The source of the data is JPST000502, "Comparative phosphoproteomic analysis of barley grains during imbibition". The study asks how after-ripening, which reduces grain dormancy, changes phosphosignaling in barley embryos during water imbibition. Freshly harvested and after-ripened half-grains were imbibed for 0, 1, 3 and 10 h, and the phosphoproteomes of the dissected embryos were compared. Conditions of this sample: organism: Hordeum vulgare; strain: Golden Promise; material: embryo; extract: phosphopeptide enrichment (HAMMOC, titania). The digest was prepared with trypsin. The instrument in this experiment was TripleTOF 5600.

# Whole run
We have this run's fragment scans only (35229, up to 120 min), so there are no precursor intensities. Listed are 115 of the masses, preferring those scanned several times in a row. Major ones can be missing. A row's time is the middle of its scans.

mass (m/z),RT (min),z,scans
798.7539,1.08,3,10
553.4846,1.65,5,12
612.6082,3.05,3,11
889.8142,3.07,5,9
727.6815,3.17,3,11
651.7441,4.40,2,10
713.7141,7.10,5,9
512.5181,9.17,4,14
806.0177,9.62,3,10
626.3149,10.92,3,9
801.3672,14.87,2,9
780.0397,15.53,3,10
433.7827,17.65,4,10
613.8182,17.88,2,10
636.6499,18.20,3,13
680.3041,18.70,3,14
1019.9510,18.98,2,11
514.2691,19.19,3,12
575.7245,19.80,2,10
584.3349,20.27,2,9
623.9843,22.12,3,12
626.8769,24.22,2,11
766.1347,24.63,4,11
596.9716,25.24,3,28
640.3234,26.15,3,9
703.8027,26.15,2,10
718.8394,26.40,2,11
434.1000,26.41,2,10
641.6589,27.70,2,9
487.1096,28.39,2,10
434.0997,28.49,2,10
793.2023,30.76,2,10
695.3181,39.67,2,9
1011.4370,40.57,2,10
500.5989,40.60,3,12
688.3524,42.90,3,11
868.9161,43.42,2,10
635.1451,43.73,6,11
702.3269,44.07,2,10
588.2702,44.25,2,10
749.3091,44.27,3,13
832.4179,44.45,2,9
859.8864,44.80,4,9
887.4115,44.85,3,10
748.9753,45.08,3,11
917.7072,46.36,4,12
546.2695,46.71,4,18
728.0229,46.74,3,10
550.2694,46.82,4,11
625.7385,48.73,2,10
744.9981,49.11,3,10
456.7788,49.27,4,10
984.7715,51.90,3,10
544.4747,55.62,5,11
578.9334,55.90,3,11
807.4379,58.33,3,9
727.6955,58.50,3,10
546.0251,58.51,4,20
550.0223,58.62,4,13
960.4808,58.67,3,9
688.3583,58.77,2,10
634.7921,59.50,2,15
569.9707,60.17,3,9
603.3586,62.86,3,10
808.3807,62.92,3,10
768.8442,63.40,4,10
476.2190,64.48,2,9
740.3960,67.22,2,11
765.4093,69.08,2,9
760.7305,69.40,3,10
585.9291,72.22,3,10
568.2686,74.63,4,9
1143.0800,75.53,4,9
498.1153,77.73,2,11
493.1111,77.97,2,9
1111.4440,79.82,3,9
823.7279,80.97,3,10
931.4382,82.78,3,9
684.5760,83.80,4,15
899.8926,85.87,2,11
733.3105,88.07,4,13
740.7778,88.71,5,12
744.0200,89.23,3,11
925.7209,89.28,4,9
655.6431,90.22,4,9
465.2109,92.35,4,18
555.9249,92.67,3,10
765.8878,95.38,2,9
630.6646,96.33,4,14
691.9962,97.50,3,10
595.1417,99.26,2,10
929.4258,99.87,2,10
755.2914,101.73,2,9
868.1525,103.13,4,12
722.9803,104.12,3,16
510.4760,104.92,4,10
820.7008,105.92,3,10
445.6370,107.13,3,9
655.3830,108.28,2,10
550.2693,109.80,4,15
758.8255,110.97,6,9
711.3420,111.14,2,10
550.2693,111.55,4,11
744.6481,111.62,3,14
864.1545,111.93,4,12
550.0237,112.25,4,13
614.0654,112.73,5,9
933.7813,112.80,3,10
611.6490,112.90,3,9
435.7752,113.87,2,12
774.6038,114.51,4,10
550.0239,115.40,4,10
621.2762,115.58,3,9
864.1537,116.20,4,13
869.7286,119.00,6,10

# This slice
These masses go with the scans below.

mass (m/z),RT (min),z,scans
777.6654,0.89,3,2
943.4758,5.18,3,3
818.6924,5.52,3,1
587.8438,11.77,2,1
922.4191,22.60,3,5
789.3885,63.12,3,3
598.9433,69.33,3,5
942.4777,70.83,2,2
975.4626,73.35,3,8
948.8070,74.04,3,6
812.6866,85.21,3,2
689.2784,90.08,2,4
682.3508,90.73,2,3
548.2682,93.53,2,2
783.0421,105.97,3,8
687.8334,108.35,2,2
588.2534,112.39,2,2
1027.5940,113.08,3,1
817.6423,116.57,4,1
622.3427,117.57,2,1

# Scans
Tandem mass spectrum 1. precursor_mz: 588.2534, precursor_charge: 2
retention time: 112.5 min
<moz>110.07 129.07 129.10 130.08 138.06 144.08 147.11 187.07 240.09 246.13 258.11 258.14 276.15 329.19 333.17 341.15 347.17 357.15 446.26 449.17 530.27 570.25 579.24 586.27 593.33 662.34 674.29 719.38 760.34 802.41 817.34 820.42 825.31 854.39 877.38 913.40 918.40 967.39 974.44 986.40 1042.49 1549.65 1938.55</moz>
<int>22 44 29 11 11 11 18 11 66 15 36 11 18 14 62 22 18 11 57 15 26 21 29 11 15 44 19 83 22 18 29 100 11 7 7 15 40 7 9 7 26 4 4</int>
Peptide call: EQTGS[+79.9663]FLGEK
Est. probability: 99%
What each peak is: 147.11 [y1]; 276.15 [y2]; 333.17 [y3]; 446.26 [y4]; 593.33 [y5]; 760.34 [y6]; 817.34 [y7]; 918.40 [y8]; 258.11 [b2]; 129.10 [y1-H2O]; 130.08 [y1-NH3]; 258.14 [y2-H2O]; 662.34 [y6-H3PO4]; 719.38 [y7-H3PO4]; 820.42 [y8-H3PO4]; 240.09 [b2-H2O]; 341.15 [b3-H2O]; 825.31 [b7-H2O]; 579.24 [precursor-H2O^2+]; 187.07 [internal GE]

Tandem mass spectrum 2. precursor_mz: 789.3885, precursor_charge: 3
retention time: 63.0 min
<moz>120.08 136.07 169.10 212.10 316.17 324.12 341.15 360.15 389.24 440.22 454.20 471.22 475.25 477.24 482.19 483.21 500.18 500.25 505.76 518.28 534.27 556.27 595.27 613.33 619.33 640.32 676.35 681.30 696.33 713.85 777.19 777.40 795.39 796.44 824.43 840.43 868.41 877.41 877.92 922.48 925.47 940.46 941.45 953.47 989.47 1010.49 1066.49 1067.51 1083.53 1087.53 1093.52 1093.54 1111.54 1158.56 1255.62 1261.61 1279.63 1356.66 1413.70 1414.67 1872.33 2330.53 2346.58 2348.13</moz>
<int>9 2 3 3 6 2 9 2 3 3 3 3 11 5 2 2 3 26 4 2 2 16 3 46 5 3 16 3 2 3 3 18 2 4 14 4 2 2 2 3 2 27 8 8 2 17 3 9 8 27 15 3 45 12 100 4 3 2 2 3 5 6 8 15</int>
Peptide call: RDLDLPNEGTPAFYTGTEELK
Est. probability: 99%
What each peak is: 389.24 [y3]; 518.28 [y4]; 619.33 [y5]; 676.35 [y6]; 777.40 [y7]; 940.46 [y8]; 1087.53 [y9]; 1158.56 [y10]; 1255.62 [y11]; 1356.66 [y12]; 1413.70 [y13]; 877.41 [y16^2+]; 500.25 [b4]; 613.33 [b5]; 824.43 [b7]; 953.47 [b8]; 477.24 [b8^2+]; 1010.49 [b9]; 505.76 [b9^2+]; 1111.54 [b10]; 556.27 [b10^2+]; 1279.63 [b12]; 640.32 [b12^2+]; 713.85 [b13^2+]; 795.39 [b14^2+]; 989.47 [b18^2+]; 868.41 [y16-H2O^2+]; 483.21 [b4-NH3]; 1093.52 [b10-H2O]; 1261.61 [b12-H2O]; 169.10 [internal PA]; 212.10 [internal PN]; 316.17 [internal PAF]; 341.15 [internal PNE]; 440.22 [internal DLPN]; 120.08 [imm. F]

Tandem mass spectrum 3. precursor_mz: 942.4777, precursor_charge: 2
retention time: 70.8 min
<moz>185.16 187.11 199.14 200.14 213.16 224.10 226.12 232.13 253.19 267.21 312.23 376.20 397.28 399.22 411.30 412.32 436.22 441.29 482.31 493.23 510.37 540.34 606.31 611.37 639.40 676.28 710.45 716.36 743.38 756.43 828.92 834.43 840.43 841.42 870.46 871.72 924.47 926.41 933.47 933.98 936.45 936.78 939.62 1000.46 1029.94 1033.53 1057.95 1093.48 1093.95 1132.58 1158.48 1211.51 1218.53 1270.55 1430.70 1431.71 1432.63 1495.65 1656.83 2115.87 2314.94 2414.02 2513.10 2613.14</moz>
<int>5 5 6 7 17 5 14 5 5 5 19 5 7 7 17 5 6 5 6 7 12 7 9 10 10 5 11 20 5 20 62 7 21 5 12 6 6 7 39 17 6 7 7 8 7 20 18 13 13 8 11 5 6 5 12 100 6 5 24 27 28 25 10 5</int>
Peptide call: QVPQPSDVYNPELERL
Est. probability: 90%
What each peak is: 756.43 [y6]; 870.46 [y7]; 1033.53 [y8]; 1431.71 [y12]; 716.36 [y12^2+]; 1656.83 [y14]; 828.92 [y14^2+]; 436.22 [b4-NH3]; 200.14 [a2]; 933.47 [precursor-H2O^2+]

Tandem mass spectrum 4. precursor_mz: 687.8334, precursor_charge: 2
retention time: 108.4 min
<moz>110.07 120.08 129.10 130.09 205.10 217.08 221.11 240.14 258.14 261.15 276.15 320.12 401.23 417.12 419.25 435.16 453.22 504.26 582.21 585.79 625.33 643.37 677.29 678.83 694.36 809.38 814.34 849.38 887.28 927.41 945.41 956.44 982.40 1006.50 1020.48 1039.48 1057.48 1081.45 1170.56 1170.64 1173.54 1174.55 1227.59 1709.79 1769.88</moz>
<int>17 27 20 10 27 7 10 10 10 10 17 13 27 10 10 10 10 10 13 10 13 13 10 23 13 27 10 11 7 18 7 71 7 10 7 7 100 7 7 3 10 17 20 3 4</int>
Peptide call: FGLTFDW[+3.9949]EVEK
Est. probability: 85%
What each peak is: 276.15 [y2]; 504.26 [y4]; 809.38 [y6]; 956.44 [y7]; 1057.48 [y8]; 1170.56 [y9]; 585.79 [y9^2+]; 1227.59 [y10]; 205.10 [b2]; 129.10 [y1-H2O]; 258.14 [y2-H2O]; 1039.48 [y8-H2O]; 401.23 [b4-H2O]; 678.83 [precursor-H2O^2+]; 120.08 [imm. F]

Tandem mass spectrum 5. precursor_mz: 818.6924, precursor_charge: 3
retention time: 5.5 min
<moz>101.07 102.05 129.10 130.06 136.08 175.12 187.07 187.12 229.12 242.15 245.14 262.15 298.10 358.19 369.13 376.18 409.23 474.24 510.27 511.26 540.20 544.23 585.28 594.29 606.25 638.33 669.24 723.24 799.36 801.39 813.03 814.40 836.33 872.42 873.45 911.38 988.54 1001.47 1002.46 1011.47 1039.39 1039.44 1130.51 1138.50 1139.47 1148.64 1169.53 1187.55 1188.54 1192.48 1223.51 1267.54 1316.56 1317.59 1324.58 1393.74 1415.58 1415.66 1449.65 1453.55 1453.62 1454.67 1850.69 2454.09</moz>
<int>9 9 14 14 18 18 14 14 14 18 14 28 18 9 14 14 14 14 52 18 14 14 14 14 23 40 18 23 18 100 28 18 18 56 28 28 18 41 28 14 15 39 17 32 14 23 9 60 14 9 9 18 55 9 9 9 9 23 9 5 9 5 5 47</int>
Peptide call: C[+305.0682]FLELQVEGEEAYQTFSR
Est. probability: 85%
What each peak is: 175.12 [y1]; 262.15 [y2]; 510.27 [y4]; 638.33 [y5]; 801.39 [y6]; 872.42 [y7]; 1001.47 [y8]; 1130.51 [y9]; 1187.55 [y10]; 1316.56 [y11]; 1415.66 [y12]; 669.24 [b3]; 911.38 [b5]; 1039.44 [b6]; 1138.50 [b7]; 1267.54 [b8]; 1453.62 [b10]; 1169.53 [y10-H2O]; 813.03 [precursor-NH3^3+]; 2454.09 [precursor]; 187.07 [internal EG]; 242.15 [internal LQ]; 102.05 [imm. E]

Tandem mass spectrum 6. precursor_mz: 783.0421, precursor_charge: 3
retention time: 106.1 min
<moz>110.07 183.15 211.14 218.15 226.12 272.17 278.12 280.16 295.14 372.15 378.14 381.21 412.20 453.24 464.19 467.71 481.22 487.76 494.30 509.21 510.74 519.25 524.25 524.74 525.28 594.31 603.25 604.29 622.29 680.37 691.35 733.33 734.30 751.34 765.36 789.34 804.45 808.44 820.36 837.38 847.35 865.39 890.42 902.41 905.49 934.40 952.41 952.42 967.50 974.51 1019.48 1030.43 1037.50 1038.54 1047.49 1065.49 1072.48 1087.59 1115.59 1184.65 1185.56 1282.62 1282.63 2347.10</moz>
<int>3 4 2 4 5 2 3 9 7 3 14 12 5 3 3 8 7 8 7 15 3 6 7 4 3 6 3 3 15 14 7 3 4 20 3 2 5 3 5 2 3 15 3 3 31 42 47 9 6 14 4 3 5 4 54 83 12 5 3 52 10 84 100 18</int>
Peptide call: DQQHLENSIPLS[+79.9663]PQWLYAK
Est. probability: 99%
What each peak is: 218.15 [y2]; 381.21 [y3]; 494.30 [y4]; 680.37 [y5]; 808.44 [y6]; 905.49 [y7]; 453.24 [y7^2+]; 1072.48 [y8]; 1185.56 [y9]; 1282.63 [y10]; 372.15 [b3]; 509.21 [b4]; 622.29 [b5]; 751.34 [b6]; 865.39 [b7]; 952.41 [b8]; 1065.49 [b9]; 974.51 [y8-H3PO4]; 487.76 [y8-H3PO4^2+]; 1087.59 [y9-H3PO4]; 1184.65 [y10-H3PO4]; 604.29 [b5-H2O]; 733.33 [b6-H2O]; 734.30 [b6-NH3]; 847.35 [b7-H2O]; 934.40 [b8-H2O]; 467.71 [b8-H2O^2+]; 1047.49 [b9-H2O]; 524.25 [b9-H2O^2+]; 524.74 [b9-NH3^2+]; 837.38 [a7]; 1037.50 [a9]; 2347.10 [precursor]; 226.12 [internal PQ]; 378.14 [internal PLS[+79.9663]]; 412.20 [internal PQW]; 525.28 [internal PQWL]; 603.25 [internal PLS[+79.9663]PQ]; 110.07 [imm. H]

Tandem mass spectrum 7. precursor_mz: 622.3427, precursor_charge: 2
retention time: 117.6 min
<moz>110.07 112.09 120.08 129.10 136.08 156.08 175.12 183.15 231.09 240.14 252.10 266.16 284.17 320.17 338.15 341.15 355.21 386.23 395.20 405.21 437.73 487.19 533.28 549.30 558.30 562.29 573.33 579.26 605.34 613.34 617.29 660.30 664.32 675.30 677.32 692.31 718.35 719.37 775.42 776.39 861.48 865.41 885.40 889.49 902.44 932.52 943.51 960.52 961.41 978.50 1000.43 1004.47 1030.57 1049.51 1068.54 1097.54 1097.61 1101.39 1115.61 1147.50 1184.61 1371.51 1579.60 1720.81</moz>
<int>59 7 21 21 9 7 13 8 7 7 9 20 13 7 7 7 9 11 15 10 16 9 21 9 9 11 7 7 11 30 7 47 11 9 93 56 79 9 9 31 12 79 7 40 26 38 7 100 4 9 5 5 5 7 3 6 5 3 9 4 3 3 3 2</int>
Peptide call: RYLEDVLAHK
Est. probability: 75%
Lower-ranked matches: RYLEDVIAHK - 25%
What each peak is under the best match: 284.17 [y2]; 355.21 [y3]; 320.17 [b2]; 562.29 [b4]; 677.32 [b5]; 776.39 [b6]; 889.49 [b7]; 960.52 [b8]; 549.30 [b9^2+]; 129.10 [y1-H2O]; 266.16 [y2-H2O]; 660.30 [b5-NH3]; 861.48 [a7]; 932.52 [a8]; 613.34 [precursor-H2O^2+]; 110.07 [imm. H]; 112.09 [imm. R-NH3]

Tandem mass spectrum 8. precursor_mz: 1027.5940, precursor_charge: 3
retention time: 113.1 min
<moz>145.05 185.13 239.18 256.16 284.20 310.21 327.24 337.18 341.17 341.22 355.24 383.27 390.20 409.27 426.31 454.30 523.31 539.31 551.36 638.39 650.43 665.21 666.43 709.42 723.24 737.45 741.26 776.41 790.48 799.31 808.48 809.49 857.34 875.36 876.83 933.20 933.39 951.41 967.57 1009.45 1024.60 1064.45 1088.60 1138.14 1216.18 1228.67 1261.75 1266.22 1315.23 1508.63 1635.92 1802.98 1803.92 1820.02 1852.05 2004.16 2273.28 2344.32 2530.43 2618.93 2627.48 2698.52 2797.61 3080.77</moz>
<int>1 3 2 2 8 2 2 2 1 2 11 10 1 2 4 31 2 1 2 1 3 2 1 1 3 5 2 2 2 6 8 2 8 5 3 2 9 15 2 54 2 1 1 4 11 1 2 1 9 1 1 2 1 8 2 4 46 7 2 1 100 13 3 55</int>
Peptide call: ALVVAPVSAPTAALPAPAVRPLIEYPAAAAGR
Est. probability: 90%
What each peak is: 776.41 [y8]; 1228.67 [y12]; 1820.02 [y18]; 2004.16 [y20]; 1088.60 [y22^2+]; 2273.28 [y23]; 2344.32 [y24]; 1216.18 [y25^2+]; 2530.43 [y26]; 2627.48 [y27]; 2698.52 [y28]; 2797.61 [y29]; 933.20 [y29^3+]; 185.13 [b2]; 284.20 [b3]; 383.27 [b4]; 454.30 [b5]; 551.36 [b6]; 650.43 [b7]; 737.45 [b8]; 1261.75 [b14]; 1802.98 [y18-NH3]; 790.48 [b9-H2O]; 426.31 [a5]; 3080.77 [precursor]

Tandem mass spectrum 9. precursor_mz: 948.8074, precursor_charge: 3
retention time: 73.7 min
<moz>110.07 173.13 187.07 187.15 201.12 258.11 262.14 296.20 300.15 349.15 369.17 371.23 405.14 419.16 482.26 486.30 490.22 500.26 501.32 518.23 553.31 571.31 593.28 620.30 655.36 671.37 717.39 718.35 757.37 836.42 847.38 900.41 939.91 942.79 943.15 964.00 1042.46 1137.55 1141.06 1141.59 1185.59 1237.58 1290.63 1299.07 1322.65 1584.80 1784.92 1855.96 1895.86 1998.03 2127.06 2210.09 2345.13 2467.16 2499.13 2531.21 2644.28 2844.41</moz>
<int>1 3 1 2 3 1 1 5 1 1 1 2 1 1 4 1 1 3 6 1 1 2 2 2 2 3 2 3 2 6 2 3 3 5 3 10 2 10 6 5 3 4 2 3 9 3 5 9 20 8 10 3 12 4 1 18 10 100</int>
Peptide call: VTIGEAM[+15.9949]EAAALSAGDRPLEETDAAAIR
Est. probability: 99%
What each peak is: 501.32 [y5]; 717.39 [y7]; 1185.59 [y11]; 671.37 [y12^2+]; 757.37 [y14^2+]; 1584.80 [y15]; 836.42 [y16^2+]; 1784.92 [y17]; 1855.96 [y18]; 964.00 [y19^2+]; 1998.03 [y20]; 2127.06 [y21]; 1137.55 [y22^2+]; 2345.13 [y23]; 1237.58 [y24^2+]; 2531.21 [y25]; 2644.28 [y26]; 1322.65 [y26^2+]; 201.12 [b2]; 371.23 [b4]; 500.26 [b5]; 571.31 [b6]; 718.35 [b7]; 847.38 [b8]; 2210.09 [y22-CH4SO]; 296.20 [b3-H2O]; 482.26 [b5-H2O]; 900.41 [b9-H2O]; 173.13 [a2]; 942.79 [precursor-H2O^3+]; 943.15 [precursor-NH3^3+]; 2844.41 [precursor]; 187.07 [internal GE]; 405.14 [internal GEAM[+15.9949]]; 419.16 [internal AM[+15.9949]EA]

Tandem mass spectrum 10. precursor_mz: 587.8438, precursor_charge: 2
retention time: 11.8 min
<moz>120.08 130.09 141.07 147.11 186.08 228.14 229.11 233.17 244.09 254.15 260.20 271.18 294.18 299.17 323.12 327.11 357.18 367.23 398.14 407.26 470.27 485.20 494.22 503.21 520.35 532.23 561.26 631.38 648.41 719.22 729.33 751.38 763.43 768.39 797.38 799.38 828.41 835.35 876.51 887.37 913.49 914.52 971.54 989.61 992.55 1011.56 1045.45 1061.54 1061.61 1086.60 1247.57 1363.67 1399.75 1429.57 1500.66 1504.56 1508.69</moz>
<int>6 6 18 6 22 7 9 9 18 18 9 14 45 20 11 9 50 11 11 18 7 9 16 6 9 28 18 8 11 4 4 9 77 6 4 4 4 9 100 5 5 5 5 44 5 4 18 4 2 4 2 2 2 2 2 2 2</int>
Peptide call: ANILDQLFLK
Est. probability: 99%
What each peak is: 147.11 [y1]; 260.20 [y2]; 407.26 [y3]; 520.35 [y4]; 648.41 [y5]; 763.43 [y6]; 876.51 [y7]; 989.61 [y8]; 186.08 [b2]; 299.17 [b3]; 130.09 [y1-NH3]; 631.38 [y5-NH3]; 1086.60 [y9-NH3]; 1011.56 [b9-NH3]; 271.18 [a3]; 228.14 [internal NI]; 244.09 [internal DQ]; 357.18 [internal LDQ]; 120.08 [imm. F]

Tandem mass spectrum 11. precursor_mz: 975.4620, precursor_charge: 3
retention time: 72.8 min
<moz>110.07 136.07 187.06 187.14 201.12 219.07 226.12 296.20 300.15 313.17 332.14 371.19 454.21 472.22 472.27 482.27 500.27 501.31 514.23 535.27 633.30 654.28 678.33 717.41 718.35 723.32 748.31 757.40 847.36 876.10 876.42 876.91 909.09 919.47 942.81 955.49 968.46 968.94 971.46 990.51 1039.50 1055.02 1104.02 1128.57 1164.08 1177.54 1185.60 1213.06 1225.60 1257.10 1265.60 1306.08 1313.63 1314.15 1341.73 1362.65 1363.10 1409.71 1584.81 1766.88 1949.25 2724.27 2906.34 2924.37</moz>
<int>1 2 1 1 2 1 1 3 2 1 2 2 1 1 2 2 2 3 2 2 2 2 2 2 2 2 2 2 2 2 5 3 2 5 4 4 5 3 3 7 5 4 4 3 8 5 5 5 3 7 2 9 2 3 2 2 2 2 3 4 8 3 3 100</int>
Compared with scan 9, this peptide measures about 79.96 Da heavier. Shared peaks include scan 9's b2, b5, b7, y5, y11 and y15. Moved by the same mass, divided by the ion's charge: scan 9's y22^2+ to 1177.54, y26 to 2724.27, y26^2+ to 1362.65.
Peptide call: VTIGEAM[+15.9949]EAAALS[+79.9663]AGDRPLEETDAAAIR
Est. probability: 75%
Lower-ranked matches: VTIGEAM[+15.9949]EAAALSAGDRPLEET[+79.9663]DAAAIR - 15%
What each peak is under the best match: 501.31 [y5]; 1185.60 [y11]; 1341.73 [y12]; 1584.81 [y15]; 968.46 [y18^2+]; 1039.50 [y20^2+]; 1104.02 [y21^2+]; 1177.54 [y22^2+]; 1213.06 [y23^2+]; 1306.08 [y25^2+]; 2724.27 [y26]; 1362.65 [y26^2+]; 201.12 [b2]; 500.27 [b5]; 718.35 [b7]; 1766.88 [y17-H3PO4]; 919.47 [y18-H3PO4^2+]; 990.51 [y20-H3PO4^2+]; 1055.02 [y21-H3PO4^2+]; 1128.57 [y22-H3PO4^2+]; 1164.08 [y23-H3PO4^2+]; 1257.10 [y25-H3PO4^2+]; 296.20 [b3-H2O]; 482.27 [b5-H2O]; 971.46 [b10-H2O]; 1313.63 [b14-H3PO4]; 472.27 [a5]; 942.81 [precursor-H3PO4^3+]; 2924.37 [precursor]; 371.19 [internal IGEA]

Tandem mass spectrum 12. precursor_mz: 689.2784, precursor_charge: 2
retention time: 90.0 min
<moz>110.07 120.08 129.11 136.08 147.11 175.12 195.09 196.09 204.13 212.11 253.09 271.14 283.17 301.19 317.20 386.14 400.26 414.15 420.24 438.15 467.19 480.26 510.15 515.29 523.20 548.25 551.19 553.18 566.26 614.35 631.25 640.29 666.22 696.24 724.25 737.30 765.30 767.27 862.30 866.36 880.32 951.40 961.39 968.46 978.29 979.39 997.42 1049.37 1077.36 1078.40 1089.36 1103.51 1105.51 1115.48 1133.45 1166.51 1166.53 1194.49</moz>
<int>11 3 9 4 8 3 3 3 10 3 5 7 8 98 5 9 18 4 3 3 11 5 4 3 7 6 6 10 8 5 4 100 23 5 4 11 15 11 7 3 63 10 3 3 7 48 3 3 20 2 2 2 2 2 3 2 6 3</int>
Peptide call: [+42.0106]-AAS[+79.9663]C[+57.0215]HDVDVPGK
Est. probability: 99%
What each peak is: 147.11 [y1]; 204.13 [y2]; 301.19 [y3]; 400.26 [y4]; 515.29 [y5]; 614.35 [y6]; 978.29 [b8]; 1077.36 [b9]; 283.17 [y3-H2O]; 548.25 [y10-H3PO4^2+]; 1166.53 [y11-H3PO4]; 414.15 [b4-H3PO4]; 551.19 [b5-H3PO4]; 666.22 [b6-H3PO4]; 765.30 [b7-H3PO4]; 880.32 [b8-H3PO4]; 979.39 [b9-H3PO4]; 1133.45 [b11-H3PO4]; 1049.37 [a9]; 640.29 [precursor-H3PO4^2+]; 467.19 [internal HDVD]; 110.07 [imm. H]

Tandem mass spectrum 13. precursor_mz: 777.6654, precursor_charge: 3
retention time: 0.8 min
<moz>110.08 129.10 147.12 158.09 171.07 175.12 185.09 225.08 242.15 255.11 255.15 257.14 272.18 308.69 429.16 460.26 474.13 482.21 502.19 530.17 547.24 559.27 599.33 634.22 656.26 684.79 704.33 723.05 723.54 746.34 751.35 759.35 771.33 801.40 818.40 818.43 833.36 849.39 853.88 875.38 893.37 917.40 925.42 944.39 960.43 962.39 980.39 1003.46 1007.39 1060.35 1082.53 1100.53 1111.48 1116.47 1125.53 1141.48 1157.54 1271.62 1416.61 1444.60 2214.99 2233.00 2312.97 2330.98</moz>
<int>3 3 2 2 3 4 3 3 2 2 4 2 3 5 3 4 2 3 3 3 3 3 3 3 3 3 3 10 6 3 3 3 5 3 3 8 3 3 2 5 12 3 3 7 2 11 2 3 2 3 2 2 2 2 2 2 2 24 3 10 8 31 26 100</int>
Peptide call: ESSGGGFRDS[+79.9663]PGPSDSDRWVR
Est. probability: 85%
What each peak is: 175.12 [y1]; 460.26 [y3]; 308.69 [y4^2+]; 818.43 [y6]; 559.27 [y9^2+]; 1271.62 [y11]; 893.37 [b9]; 1060.35 [b10]; 656.26 [b13^2+]; 599.33 [y4-NH3]; 801.40 [y6-NH3]; 1003.46 [y8-NH3]; 1100.53 [y9-NH3]; 1157.54 [y10-NH3]; 875.38 [b9-H2O]; 962.39 [b10-H3PO4]; 1116.47 [b12-H3PO4]; 2330.98 [precursor]

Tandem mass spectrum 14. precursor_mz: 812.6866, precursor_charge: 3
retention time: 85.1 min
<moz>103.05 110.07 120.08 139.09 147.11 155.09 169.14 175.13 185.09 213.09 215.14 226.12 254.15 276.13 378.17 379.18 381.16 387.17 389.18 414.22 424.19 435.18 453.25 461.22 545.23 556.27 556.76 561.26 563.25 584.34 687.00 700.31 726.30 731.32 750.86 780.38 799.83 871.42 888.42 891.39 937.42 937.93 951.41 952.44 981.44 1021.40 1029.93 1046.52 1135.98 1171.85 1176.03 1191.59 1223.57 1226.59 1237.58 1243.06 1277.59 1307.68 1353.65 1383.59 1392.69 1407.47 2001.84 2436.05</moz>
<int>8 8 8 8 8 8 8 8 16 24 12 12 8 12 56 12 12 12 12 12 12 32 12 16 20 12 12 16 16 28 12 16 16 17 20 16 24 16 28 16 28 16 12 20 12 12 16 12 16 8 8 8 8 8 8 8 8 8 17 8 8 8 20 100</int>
Peptide call: SRHPGGST[+79.9663]HPDLEFFQQGPDF
Est. probability: 30%
Lower-ranked matches: S[+79.9663]RHPGGSTHPDLEFFQQGPDF - 30%; SRHPGGS[+79.9663]THPDLEFFQQGPDF - 30%
What each peak is under the best match: 378.17 [y3]; 435.18 [y4]; 563.25 [y5]; 951.41 [y16^2+]; 726.30 [b13^2+]; 799.83 [b14^2+]; 937.42 [b16^2+]; 2001.84 [b17]; 1029.93 [b18^2+]; 1135.98 [b20^2+]; 545.23 [y5-H2O]; 461.22 [b4-NH3]; 1353.65 [b13-H3PO4]; 750.86 [b14-H3PO4^2+]; 888.42 [b16-H3PO4^2+]; 952.44 [b17-H3PO4^2+]; 2436.05 [precursor]

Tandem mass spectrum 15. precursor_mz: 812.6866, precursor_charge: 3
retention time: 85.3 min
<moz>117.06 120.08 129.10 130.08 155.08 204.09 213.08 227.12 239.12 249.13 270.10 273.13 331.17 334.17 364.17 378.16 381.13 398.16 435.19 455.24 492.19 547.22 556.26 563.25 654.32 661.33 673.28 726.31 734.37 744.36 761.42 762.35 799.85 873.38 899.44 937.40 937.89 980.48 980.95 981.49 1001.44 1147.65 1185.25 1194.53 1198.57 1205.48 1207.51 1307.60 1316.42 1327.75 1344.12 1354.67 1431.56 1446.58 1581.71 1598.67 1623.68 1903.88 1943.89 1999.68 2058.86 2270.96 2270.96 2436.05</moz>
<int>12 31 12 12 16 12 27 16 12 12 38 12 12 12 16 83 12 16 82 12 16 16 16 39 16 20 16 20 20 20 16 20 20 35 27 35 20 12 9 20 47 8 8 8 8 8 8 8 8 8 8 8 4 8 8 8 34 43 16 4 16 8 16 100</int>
Peptide call: SRHPGGS[+79.9663]THPDLEFFQQGPDF
Est. probability: 45%
Lower-ranked matches: SRHPGGST[+79.9663]HPDLEFFQQGPDF - 35%; S[+79.9663]RHPGGSTHPDLEFFQQGPDF - 5%
What each peak is under the best match: 378.16 [y3]; 435.19 [y4]; 563.25 [y5]; 726.31 [b13^2+]; 1598.67 [b14]; 799.85 [b14^2+]; 873.38 [b15^2+]; 937.40 [b16^2+]; 1001.44 [b17^2+]; 2058.86 [b18]; 2270.96 [b20]; 227.12 [b2-NH3]; 364.17 [b3-NH3]; 556.26 [b11-H3PO4^2+]; 1903.88 [b17-H3PO4]; 980.95 [b18-H3PO4^2+]; 2436.05 [precursor]; 120.08 [imm. F]

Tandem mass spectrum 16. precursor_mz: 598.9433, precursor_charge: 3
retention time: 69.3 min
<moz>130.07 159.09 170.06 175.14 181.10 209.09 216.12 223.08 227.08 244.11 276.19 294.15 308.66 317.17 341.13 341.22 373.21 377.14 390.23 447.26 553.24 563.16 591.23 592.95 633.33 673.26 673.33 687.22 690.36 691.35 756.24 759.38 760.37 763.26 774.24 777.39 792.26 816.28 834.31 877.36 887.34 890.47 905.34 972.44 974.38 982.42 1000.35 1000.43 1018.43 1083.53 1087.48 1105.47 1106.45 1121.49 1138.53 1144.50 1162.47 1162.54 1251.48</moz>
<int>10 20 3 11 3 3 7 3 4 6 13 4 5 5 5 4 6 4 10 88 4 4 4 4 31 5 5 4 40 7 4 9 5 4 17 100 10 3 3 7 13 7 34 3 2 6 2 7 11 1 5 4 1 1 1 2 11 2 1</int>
Peptide call: VVFTADGTVM[+15.9949]AAC[+57.0215]DHGK
Est. probability: 70%
What each peak is: 905.34 [y8]; 1105.47 [y10]; 553.24 [y10^2+]; 1162.47 [y11]; 447.26 [b4]; 633.33 [b6]; 690.36 [b7]; 890.47 [b9]; 887.34 [y8-H2O]; 1087.48 [y10-H2O]; 1144.50 [y11-H2O]

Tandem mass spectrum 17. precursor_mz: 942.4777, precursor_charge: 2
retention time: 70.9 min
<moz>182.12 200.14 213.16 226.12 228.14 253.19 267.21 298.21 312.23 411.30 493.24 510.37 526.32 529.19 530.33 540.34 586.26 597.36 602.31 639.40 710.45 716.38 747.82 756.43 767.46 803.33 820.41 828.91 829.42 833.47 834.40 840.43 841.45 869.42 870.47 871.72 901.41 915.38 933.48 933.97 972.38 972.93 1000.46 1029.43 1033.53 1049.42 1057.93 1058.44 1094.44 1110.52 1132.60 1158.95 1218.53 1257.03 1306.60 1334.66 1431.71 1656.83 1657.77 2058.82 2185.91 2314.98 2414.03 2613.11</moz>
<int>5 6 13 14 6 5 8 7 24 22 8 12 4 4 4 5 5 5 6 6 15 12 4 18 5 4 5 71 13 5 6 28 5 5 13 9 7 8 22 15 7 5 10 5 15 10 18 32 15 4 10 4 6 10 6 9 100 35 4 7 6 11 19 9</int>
The same precursor as scan 3 and at about the same time. Recurring here: scan 3's y6, y7, y8, y12, y14 and y14^2+.
Peptide call: QVPQPSDVYNPELERL
Est. probability: 99%
What each peak is: 530.33 [y4]; 756.43 [y6]; 870.47 [y7]; 1033.53 [y8]; 1132.60 [y9]; 1334.66 [y11]; 1431.71 [y12]; 1656.83 [y14]; 828.91 [y14^2+]; 820.41 [y14-NH3^2+]; 834.40 [b8-NH3]; 1110.52 [b10-H2O]; 200.14 [a2]; 933.48 [precursor-H2O^2+]; 933.97 [precursor-NH3^2+]

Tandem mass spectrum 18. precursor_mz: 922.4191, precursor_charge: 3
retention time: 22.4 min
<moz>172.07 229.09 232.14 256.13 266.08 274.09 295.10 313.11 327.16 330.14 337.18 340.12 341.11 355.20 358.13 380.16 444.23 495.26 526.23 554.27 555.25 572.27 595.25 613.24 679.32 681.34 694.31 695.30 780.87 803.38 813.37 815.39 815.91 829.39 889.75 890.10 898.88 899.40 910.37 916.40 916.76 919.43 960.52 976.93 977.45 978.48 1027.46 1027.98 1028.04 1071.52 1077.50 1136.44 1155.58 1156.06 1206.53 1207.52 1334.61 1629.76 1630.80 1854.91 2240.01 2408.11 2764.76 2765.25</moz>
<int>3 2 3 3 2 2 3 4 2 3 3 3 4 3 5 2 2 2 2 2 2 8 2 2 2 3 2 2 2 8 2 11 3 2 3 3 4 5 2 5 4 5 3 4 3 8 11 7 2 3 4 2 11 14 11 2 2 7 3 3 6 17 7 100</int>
Peptide call: GNGEPASVTGVS[+79.9663]PPTKPTSFSDQPDGR
Est. probability: 99%
What each peak is: 232.14 [y2]; 444.23 [y4]; 572.27 [y5]; 555.25 [y10^2+]; 1206.53 [y11]; 1334.61 [y12]; 1629.76 [y15]; 815.39 [y15^2+]; 898.88 [y16^2+]; 976.93 [y18^2+]; 1027.46 [y19^2+]; 2240.01 [y21]; 2408.11 [y23]; 172.07 [b2]; 229.09 [b3]; 358.13 [b4]; 526.23 [b6]; 813.37 [b9]; 1136.44 [b12]; 330.14 [y3-NH3]; 554.27 [y5-H2O]; 1854.91 [y18-H3PO4]; 978.48 [y19-H3PO4^2+]; 1071.52 [y21-H3PO4^2+]; 1155.58 [y23-H3PO4^2+]; 340.12 [b4-H2O]; 341.11 [b4-NH3]; 595.25 [b7-H2O]; 694.31 [b8-H2O]; 695.30 [b8-NH3]; 889.75 [precursor-H3PO4^3+]; 916.40 [precursor-H2O^3+]; 916.76 [precursor-NH3^3+]; 256.13 [internal PAS]

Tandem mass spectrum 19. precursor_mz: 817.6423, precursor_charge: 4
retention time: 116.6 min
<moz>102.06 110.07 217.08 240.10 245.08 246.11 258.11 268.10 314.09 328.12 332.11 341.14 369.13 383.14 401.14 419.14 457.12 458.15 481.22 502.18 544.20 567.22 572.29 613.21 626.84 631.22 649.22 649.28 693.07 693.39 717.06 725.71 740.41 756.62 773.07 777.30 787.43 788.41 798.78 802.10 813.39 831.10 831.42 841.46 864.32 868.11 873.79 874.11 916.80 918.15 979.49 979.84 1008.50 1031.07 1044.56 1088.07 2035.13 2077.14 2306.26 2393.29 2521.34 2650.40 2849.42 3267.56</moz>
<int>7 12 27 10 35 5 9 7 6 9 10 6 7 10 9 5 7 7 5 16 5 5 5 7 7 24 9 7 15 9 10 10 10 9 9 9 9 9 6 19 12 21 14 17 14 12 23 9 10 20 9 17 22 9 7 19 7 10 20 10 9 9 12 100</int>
Peptide call: DESSTEQSSAAPTGSVRPLS[+79.9663]REKPTAELTR
Est. probability: 60%
Lower-ranked matches: DESSTEQSSAAPTGS[+79.9663]VRPLSREKPTAELTR - 15%; DESSTEQSSAAPT[+79.9663]GSVRPLSREKPTAELTR - 10%
What each peak is under the best match: 787.43 [y7]; 1044.56 [y9]; 1088.07 [y19^2+]; 725.71 [y19^3+]; 773.07 [y21^3+]; 802.10 [y22^3+]; 831.10 [y23^3+]; 873.79 [y24^3+]; 916.80 [y25^3+]; 2849.42 [y26]; 979.49 [y27^3+]; 1008.50 [y28^3+]; 756.62 [y28^4+]; 245.08 [b2]; 332.11 [b3]; 419.14 [b4]; 649.22 [b6]; 777.30 [b7]; 864.32 [b8]; 740.41 [y13-H3PO4^2+]; 2077.14 [y19-H3PO4]; 2306.26 [y22-H3PO4]; 2393.29 [y23-H3PO4]; 2521.34 [y24-H3PO4]; 2650.40 [y25-H3PO4]; 314.09 [b3-H2O]; 502.18 [b5-H2O]; 631.22 [b6-H2O]; 217.08 [a2]; 813.39 [precursor-NH3^4+]; 3267.56 [precursor]; 240.10 [internal EQ-H2O]; 246.11 [internal SSA]; 258.11 [internal EQ]

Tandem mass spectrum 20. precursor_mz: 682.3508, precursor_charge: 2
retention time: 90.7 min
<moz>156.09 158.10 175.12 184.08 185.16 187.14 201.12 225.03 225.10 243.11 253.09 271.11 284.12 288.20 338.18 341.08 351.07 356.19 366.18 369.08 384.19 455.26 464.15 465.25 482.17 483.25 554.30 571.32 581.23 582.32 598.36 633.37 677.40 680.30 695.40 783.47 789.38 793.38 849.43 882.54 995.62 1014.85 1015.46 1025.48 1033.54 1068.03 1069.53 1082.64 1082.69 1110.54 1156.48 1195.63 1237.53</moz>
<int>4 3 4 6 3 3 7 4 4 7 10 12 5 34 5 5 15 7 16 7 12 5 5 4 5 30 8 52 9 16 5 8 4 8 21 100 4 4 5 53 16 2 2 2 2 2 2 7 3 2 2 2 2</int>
Peptide call: S[+79.9663]GGSLVVLPADLR
Est. probability: 98%
What each peak is: 175.12 [y1]; 288.20 [y2]; 571.32 [y5]; 783.47 [y7]; 882.54 [y8]; 995.62 [y9]; 1082.64 [y10]; 225.03 [b2]; 369.08 [b4]; 482.17 [b5]; 581.23 [b6]; 680.30 [b7]; 793.38 [b8]; 554.30 [y5-NH3]; 271.11 [b4-H3PO4]; 351.07 [b4-H2O]; 384.19 [b5-H3PO4]; 464.15 [b5-H2O]; 483.25 [b6-H3PO4]; 582.32 [b7-H3PO4]; 695.40 [b8-H3PO4]; 341.08 [a4]; 633.37 [precursor-H3PO4^2+]; 201.12 [internal SL]; 284.12 [internal PAD]

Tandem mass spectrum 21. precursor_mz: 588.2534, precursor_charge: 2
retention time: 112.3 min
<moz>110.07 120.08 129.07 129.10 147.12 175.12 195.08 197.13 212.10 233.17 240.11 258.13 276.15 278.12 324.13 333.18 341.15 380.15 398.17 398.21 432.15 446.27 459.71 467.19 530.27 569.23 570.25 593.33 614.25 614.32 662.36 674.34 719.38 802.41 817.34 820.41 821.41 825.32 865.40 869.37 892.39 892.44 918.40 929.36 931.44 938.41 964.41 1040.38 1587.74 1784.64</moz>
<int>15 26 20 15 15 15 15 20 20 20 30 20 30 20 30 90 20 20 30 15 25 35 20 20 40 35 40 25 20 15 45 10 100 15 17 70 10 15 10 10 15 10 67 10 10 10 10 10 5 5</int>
The same precursor as scan 1 and at about the same time. Shared peaks include that scan's y2, y3, y4, y5, y7 and y8.
Peptide call: EQTGS[+79.9663]FLGEK
Est. probability: 98%
What each peak is: 276.15 [y2]; 333.18 [y3]; 446.27 [y4]; 593.33 [y5]; 817.34 [y7]; 918.40 [y8]; 459.71 [y8^2+]; 662.36 [y6-H3PO4]; 719.38 [y7-H3PO4]; 820.41 [y8-H3PO4]; 341.15 [b3-H2O]; 398.17 [b4-H2O]; 825.32 [b7-H2O]; 931.44 [b9-H3PO4]; 120.08 [imm. F]

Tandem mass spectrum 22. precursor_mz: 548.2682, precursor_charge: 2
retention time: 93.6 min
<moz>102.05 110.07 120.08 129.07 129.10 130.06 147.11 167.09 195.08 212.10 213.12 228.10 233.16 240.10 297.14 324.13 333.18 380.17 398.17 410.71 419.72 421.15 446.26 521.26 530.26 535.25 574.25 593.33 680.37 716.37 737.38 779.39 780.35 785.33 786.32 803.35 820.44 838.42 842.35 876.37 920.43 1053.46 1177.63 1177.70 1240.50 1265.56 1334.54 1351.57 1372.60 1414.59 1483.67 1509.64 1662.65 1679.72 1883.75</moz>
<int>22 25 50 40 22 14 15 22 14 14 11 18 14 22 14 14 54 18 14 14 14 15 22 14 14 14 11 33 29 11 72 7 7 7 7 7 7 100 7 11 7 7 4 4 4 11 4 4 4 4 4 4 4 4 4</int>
Compared with scan 1, this peptide measures about 79.97 Da lighter. Shared peaks include scan 1's y1, y3, y4 and y5. Moved by the same mass: scan 1's y6 to 680.37, y7 to 737.38, y8 to 838.42.
Peptide call: EQTGSFLGEK
Est. probability: 99%
What each peak is: 147.11 [y1]; 333.18 [y3]; 446.26 [y4]; 593.33 [y5]; 680.37 [y6]; 737.38 [y7]; 838.42 [y8]; 419.72 [y8^2+]; 129.10 [y1-H2O]; 410.71 [y8-H2O^2+]; 240.10 [b2-H2O]; 398.17 [b4-H2O]; 803.35 [b8-NH3]; 102.05 [a1]; 120.08 [imm. F]

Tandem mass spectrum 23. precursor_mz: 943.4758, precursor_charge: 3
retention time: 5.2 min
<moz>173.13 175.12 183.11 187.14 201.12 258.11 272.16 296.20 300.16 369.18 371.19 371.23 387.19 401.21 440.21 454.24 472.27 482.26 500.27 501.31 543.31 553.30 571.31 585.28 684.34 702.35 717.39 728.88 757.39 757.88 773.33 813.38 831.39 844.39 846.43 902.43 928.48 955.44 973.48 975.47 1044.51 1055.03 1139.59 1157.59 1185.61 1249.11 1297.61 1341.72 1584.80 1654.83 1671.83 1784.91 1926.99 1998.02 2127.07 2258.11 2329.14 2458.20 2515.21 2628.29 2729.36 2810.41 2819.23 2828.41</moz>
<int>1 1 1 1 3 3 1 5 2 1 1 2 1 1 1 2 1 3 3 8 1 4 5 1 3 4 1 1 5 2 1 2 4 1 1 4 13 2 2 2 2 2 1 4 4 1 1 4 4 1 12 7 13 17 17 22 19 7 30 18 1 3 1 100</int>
Relative to scan 9, this peptide measures about 15.99 Da lighter. Shared peaks include that scan's y5, y7, y11, y14^2+, y15, y17, y20 and y21. Moved by the same mass: scan 9's b7 to 702.35, b8 to 831.39, y23 to 2329.14, y25 to 2515.21, y26 to 2628.29.
Peptide call: VTIGEAMEAAALSAGDRPLEETDAAAIR
Est. probability: 99%
What each peak is: 175.12 [y1]; 501.31 [y5]; 717.39 [y7]; 846.43 [y8]; 975.47 [y9]; 1185.61 [y11]; 1341.72 [y12]; 728.88 [y13^2+]; 757.39 [y14^2+]; 1584.80 [y15]; 1671.83 [y16]; 1784.91 [y17]; 928.48 [y18^2+]; 1926.99 [y19]; 1998.02 [y20]; 2127.07 [y21]; 2258.11 [y22]; 2329.14 [y23]; 2458.20 [y24]; 2515.21 [y25]; 2628.29 [y26]; 2729.36 [y27]; 201.12 [b2]; 371.23 [b4]; 500.27 [b5]; 571.31 [b6]; 702.35 [b7]; 831.39 [b8]; 902.43 [b9]; 973.48 [b10]; 1044.51 [b11]; 1157.59 [b12]; 300.16 [y6-NH3^2+]; 1654.83 [y16-NH3]; 1055.03 [y21-H2O^2+]; 1249.11 [y25-H2O^2+]; 183.11 [b2-H2O]; 296.20 [b3-H2O]; 482.26 [b5-H2O]; 553.30 [b6-H2O]; 684.34 [b7-H2O]; 813.38 [b8-H2O]; 955.44 [b10-H2O]; 1139.59 [b12-H2O]; 173.13 [a2]; 472.27 [a5]; 543.31 [a6]; 2828.41 [precursor]; 258.11 [internal GEA]; 272.16 [internal TIG]; 371.19 [internal IGEA]

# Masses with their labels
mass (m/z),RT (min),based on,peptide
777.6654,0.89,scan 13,ESSGGGFRDS[+79.9663]PGPSDSDRWVR
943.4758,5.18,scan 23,VTIGEAMEAAALSAGDRPLEETDAAAIR
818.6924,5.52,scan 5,C[+305.0682]FLELQVEGEEAYQTFSR
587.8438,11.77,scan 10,ANILDQLFLK
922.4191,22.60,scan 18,GNGEPASVTGVS[+79.9663]PPTKPTSFSDQPDGR
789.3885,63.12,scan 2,RDLDLPNEGTPAFYTGTEELK
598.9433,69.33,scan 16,VVFTADGTVM[+15.9949]AAC[+57.0215]DHGK (uncertain)
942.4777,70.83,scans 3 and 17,QVPQPSDVYNPELERL
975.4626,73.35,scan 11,VTIGEAM[+15.9949]EAAALS[+79.9663]AGDRPLEETDAAAIR (site uncertain)
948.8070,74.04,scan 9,VTIGEAM[+15.9949]EAAALSAGDRPLEETDAAAIR
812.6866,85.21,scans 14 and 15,SRHPGGS[+79.9663]THPDLEFFQQGPDF (site uncertain)
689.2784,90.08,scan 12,[+42.0106]-AAS[+79.9663]C[+57.0215]HDVDVPGK
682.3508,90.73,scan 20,S[+79.9663]GGSLVVLPADLR
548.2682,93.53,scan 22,EQTGSFLGEK
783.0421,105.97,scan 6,DQQHLENSIPLS[+79.9663]PQWLYAK
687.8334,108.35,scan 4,FGLTFDW[+3.9949]EVEK
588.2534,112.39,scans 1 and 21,EQTGS[+79.9663]FLGEK
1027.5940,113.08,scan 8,ALVVAPVSAPTAALPAPAVRPLIEYPAAAAGR
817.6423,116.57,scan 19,DESSTEQSSAAPTGSVRPLS[+79.9663]REKPTAELTR (site uncertain)
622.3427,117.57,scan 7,RYLEDVLAHK (I or L uncertain)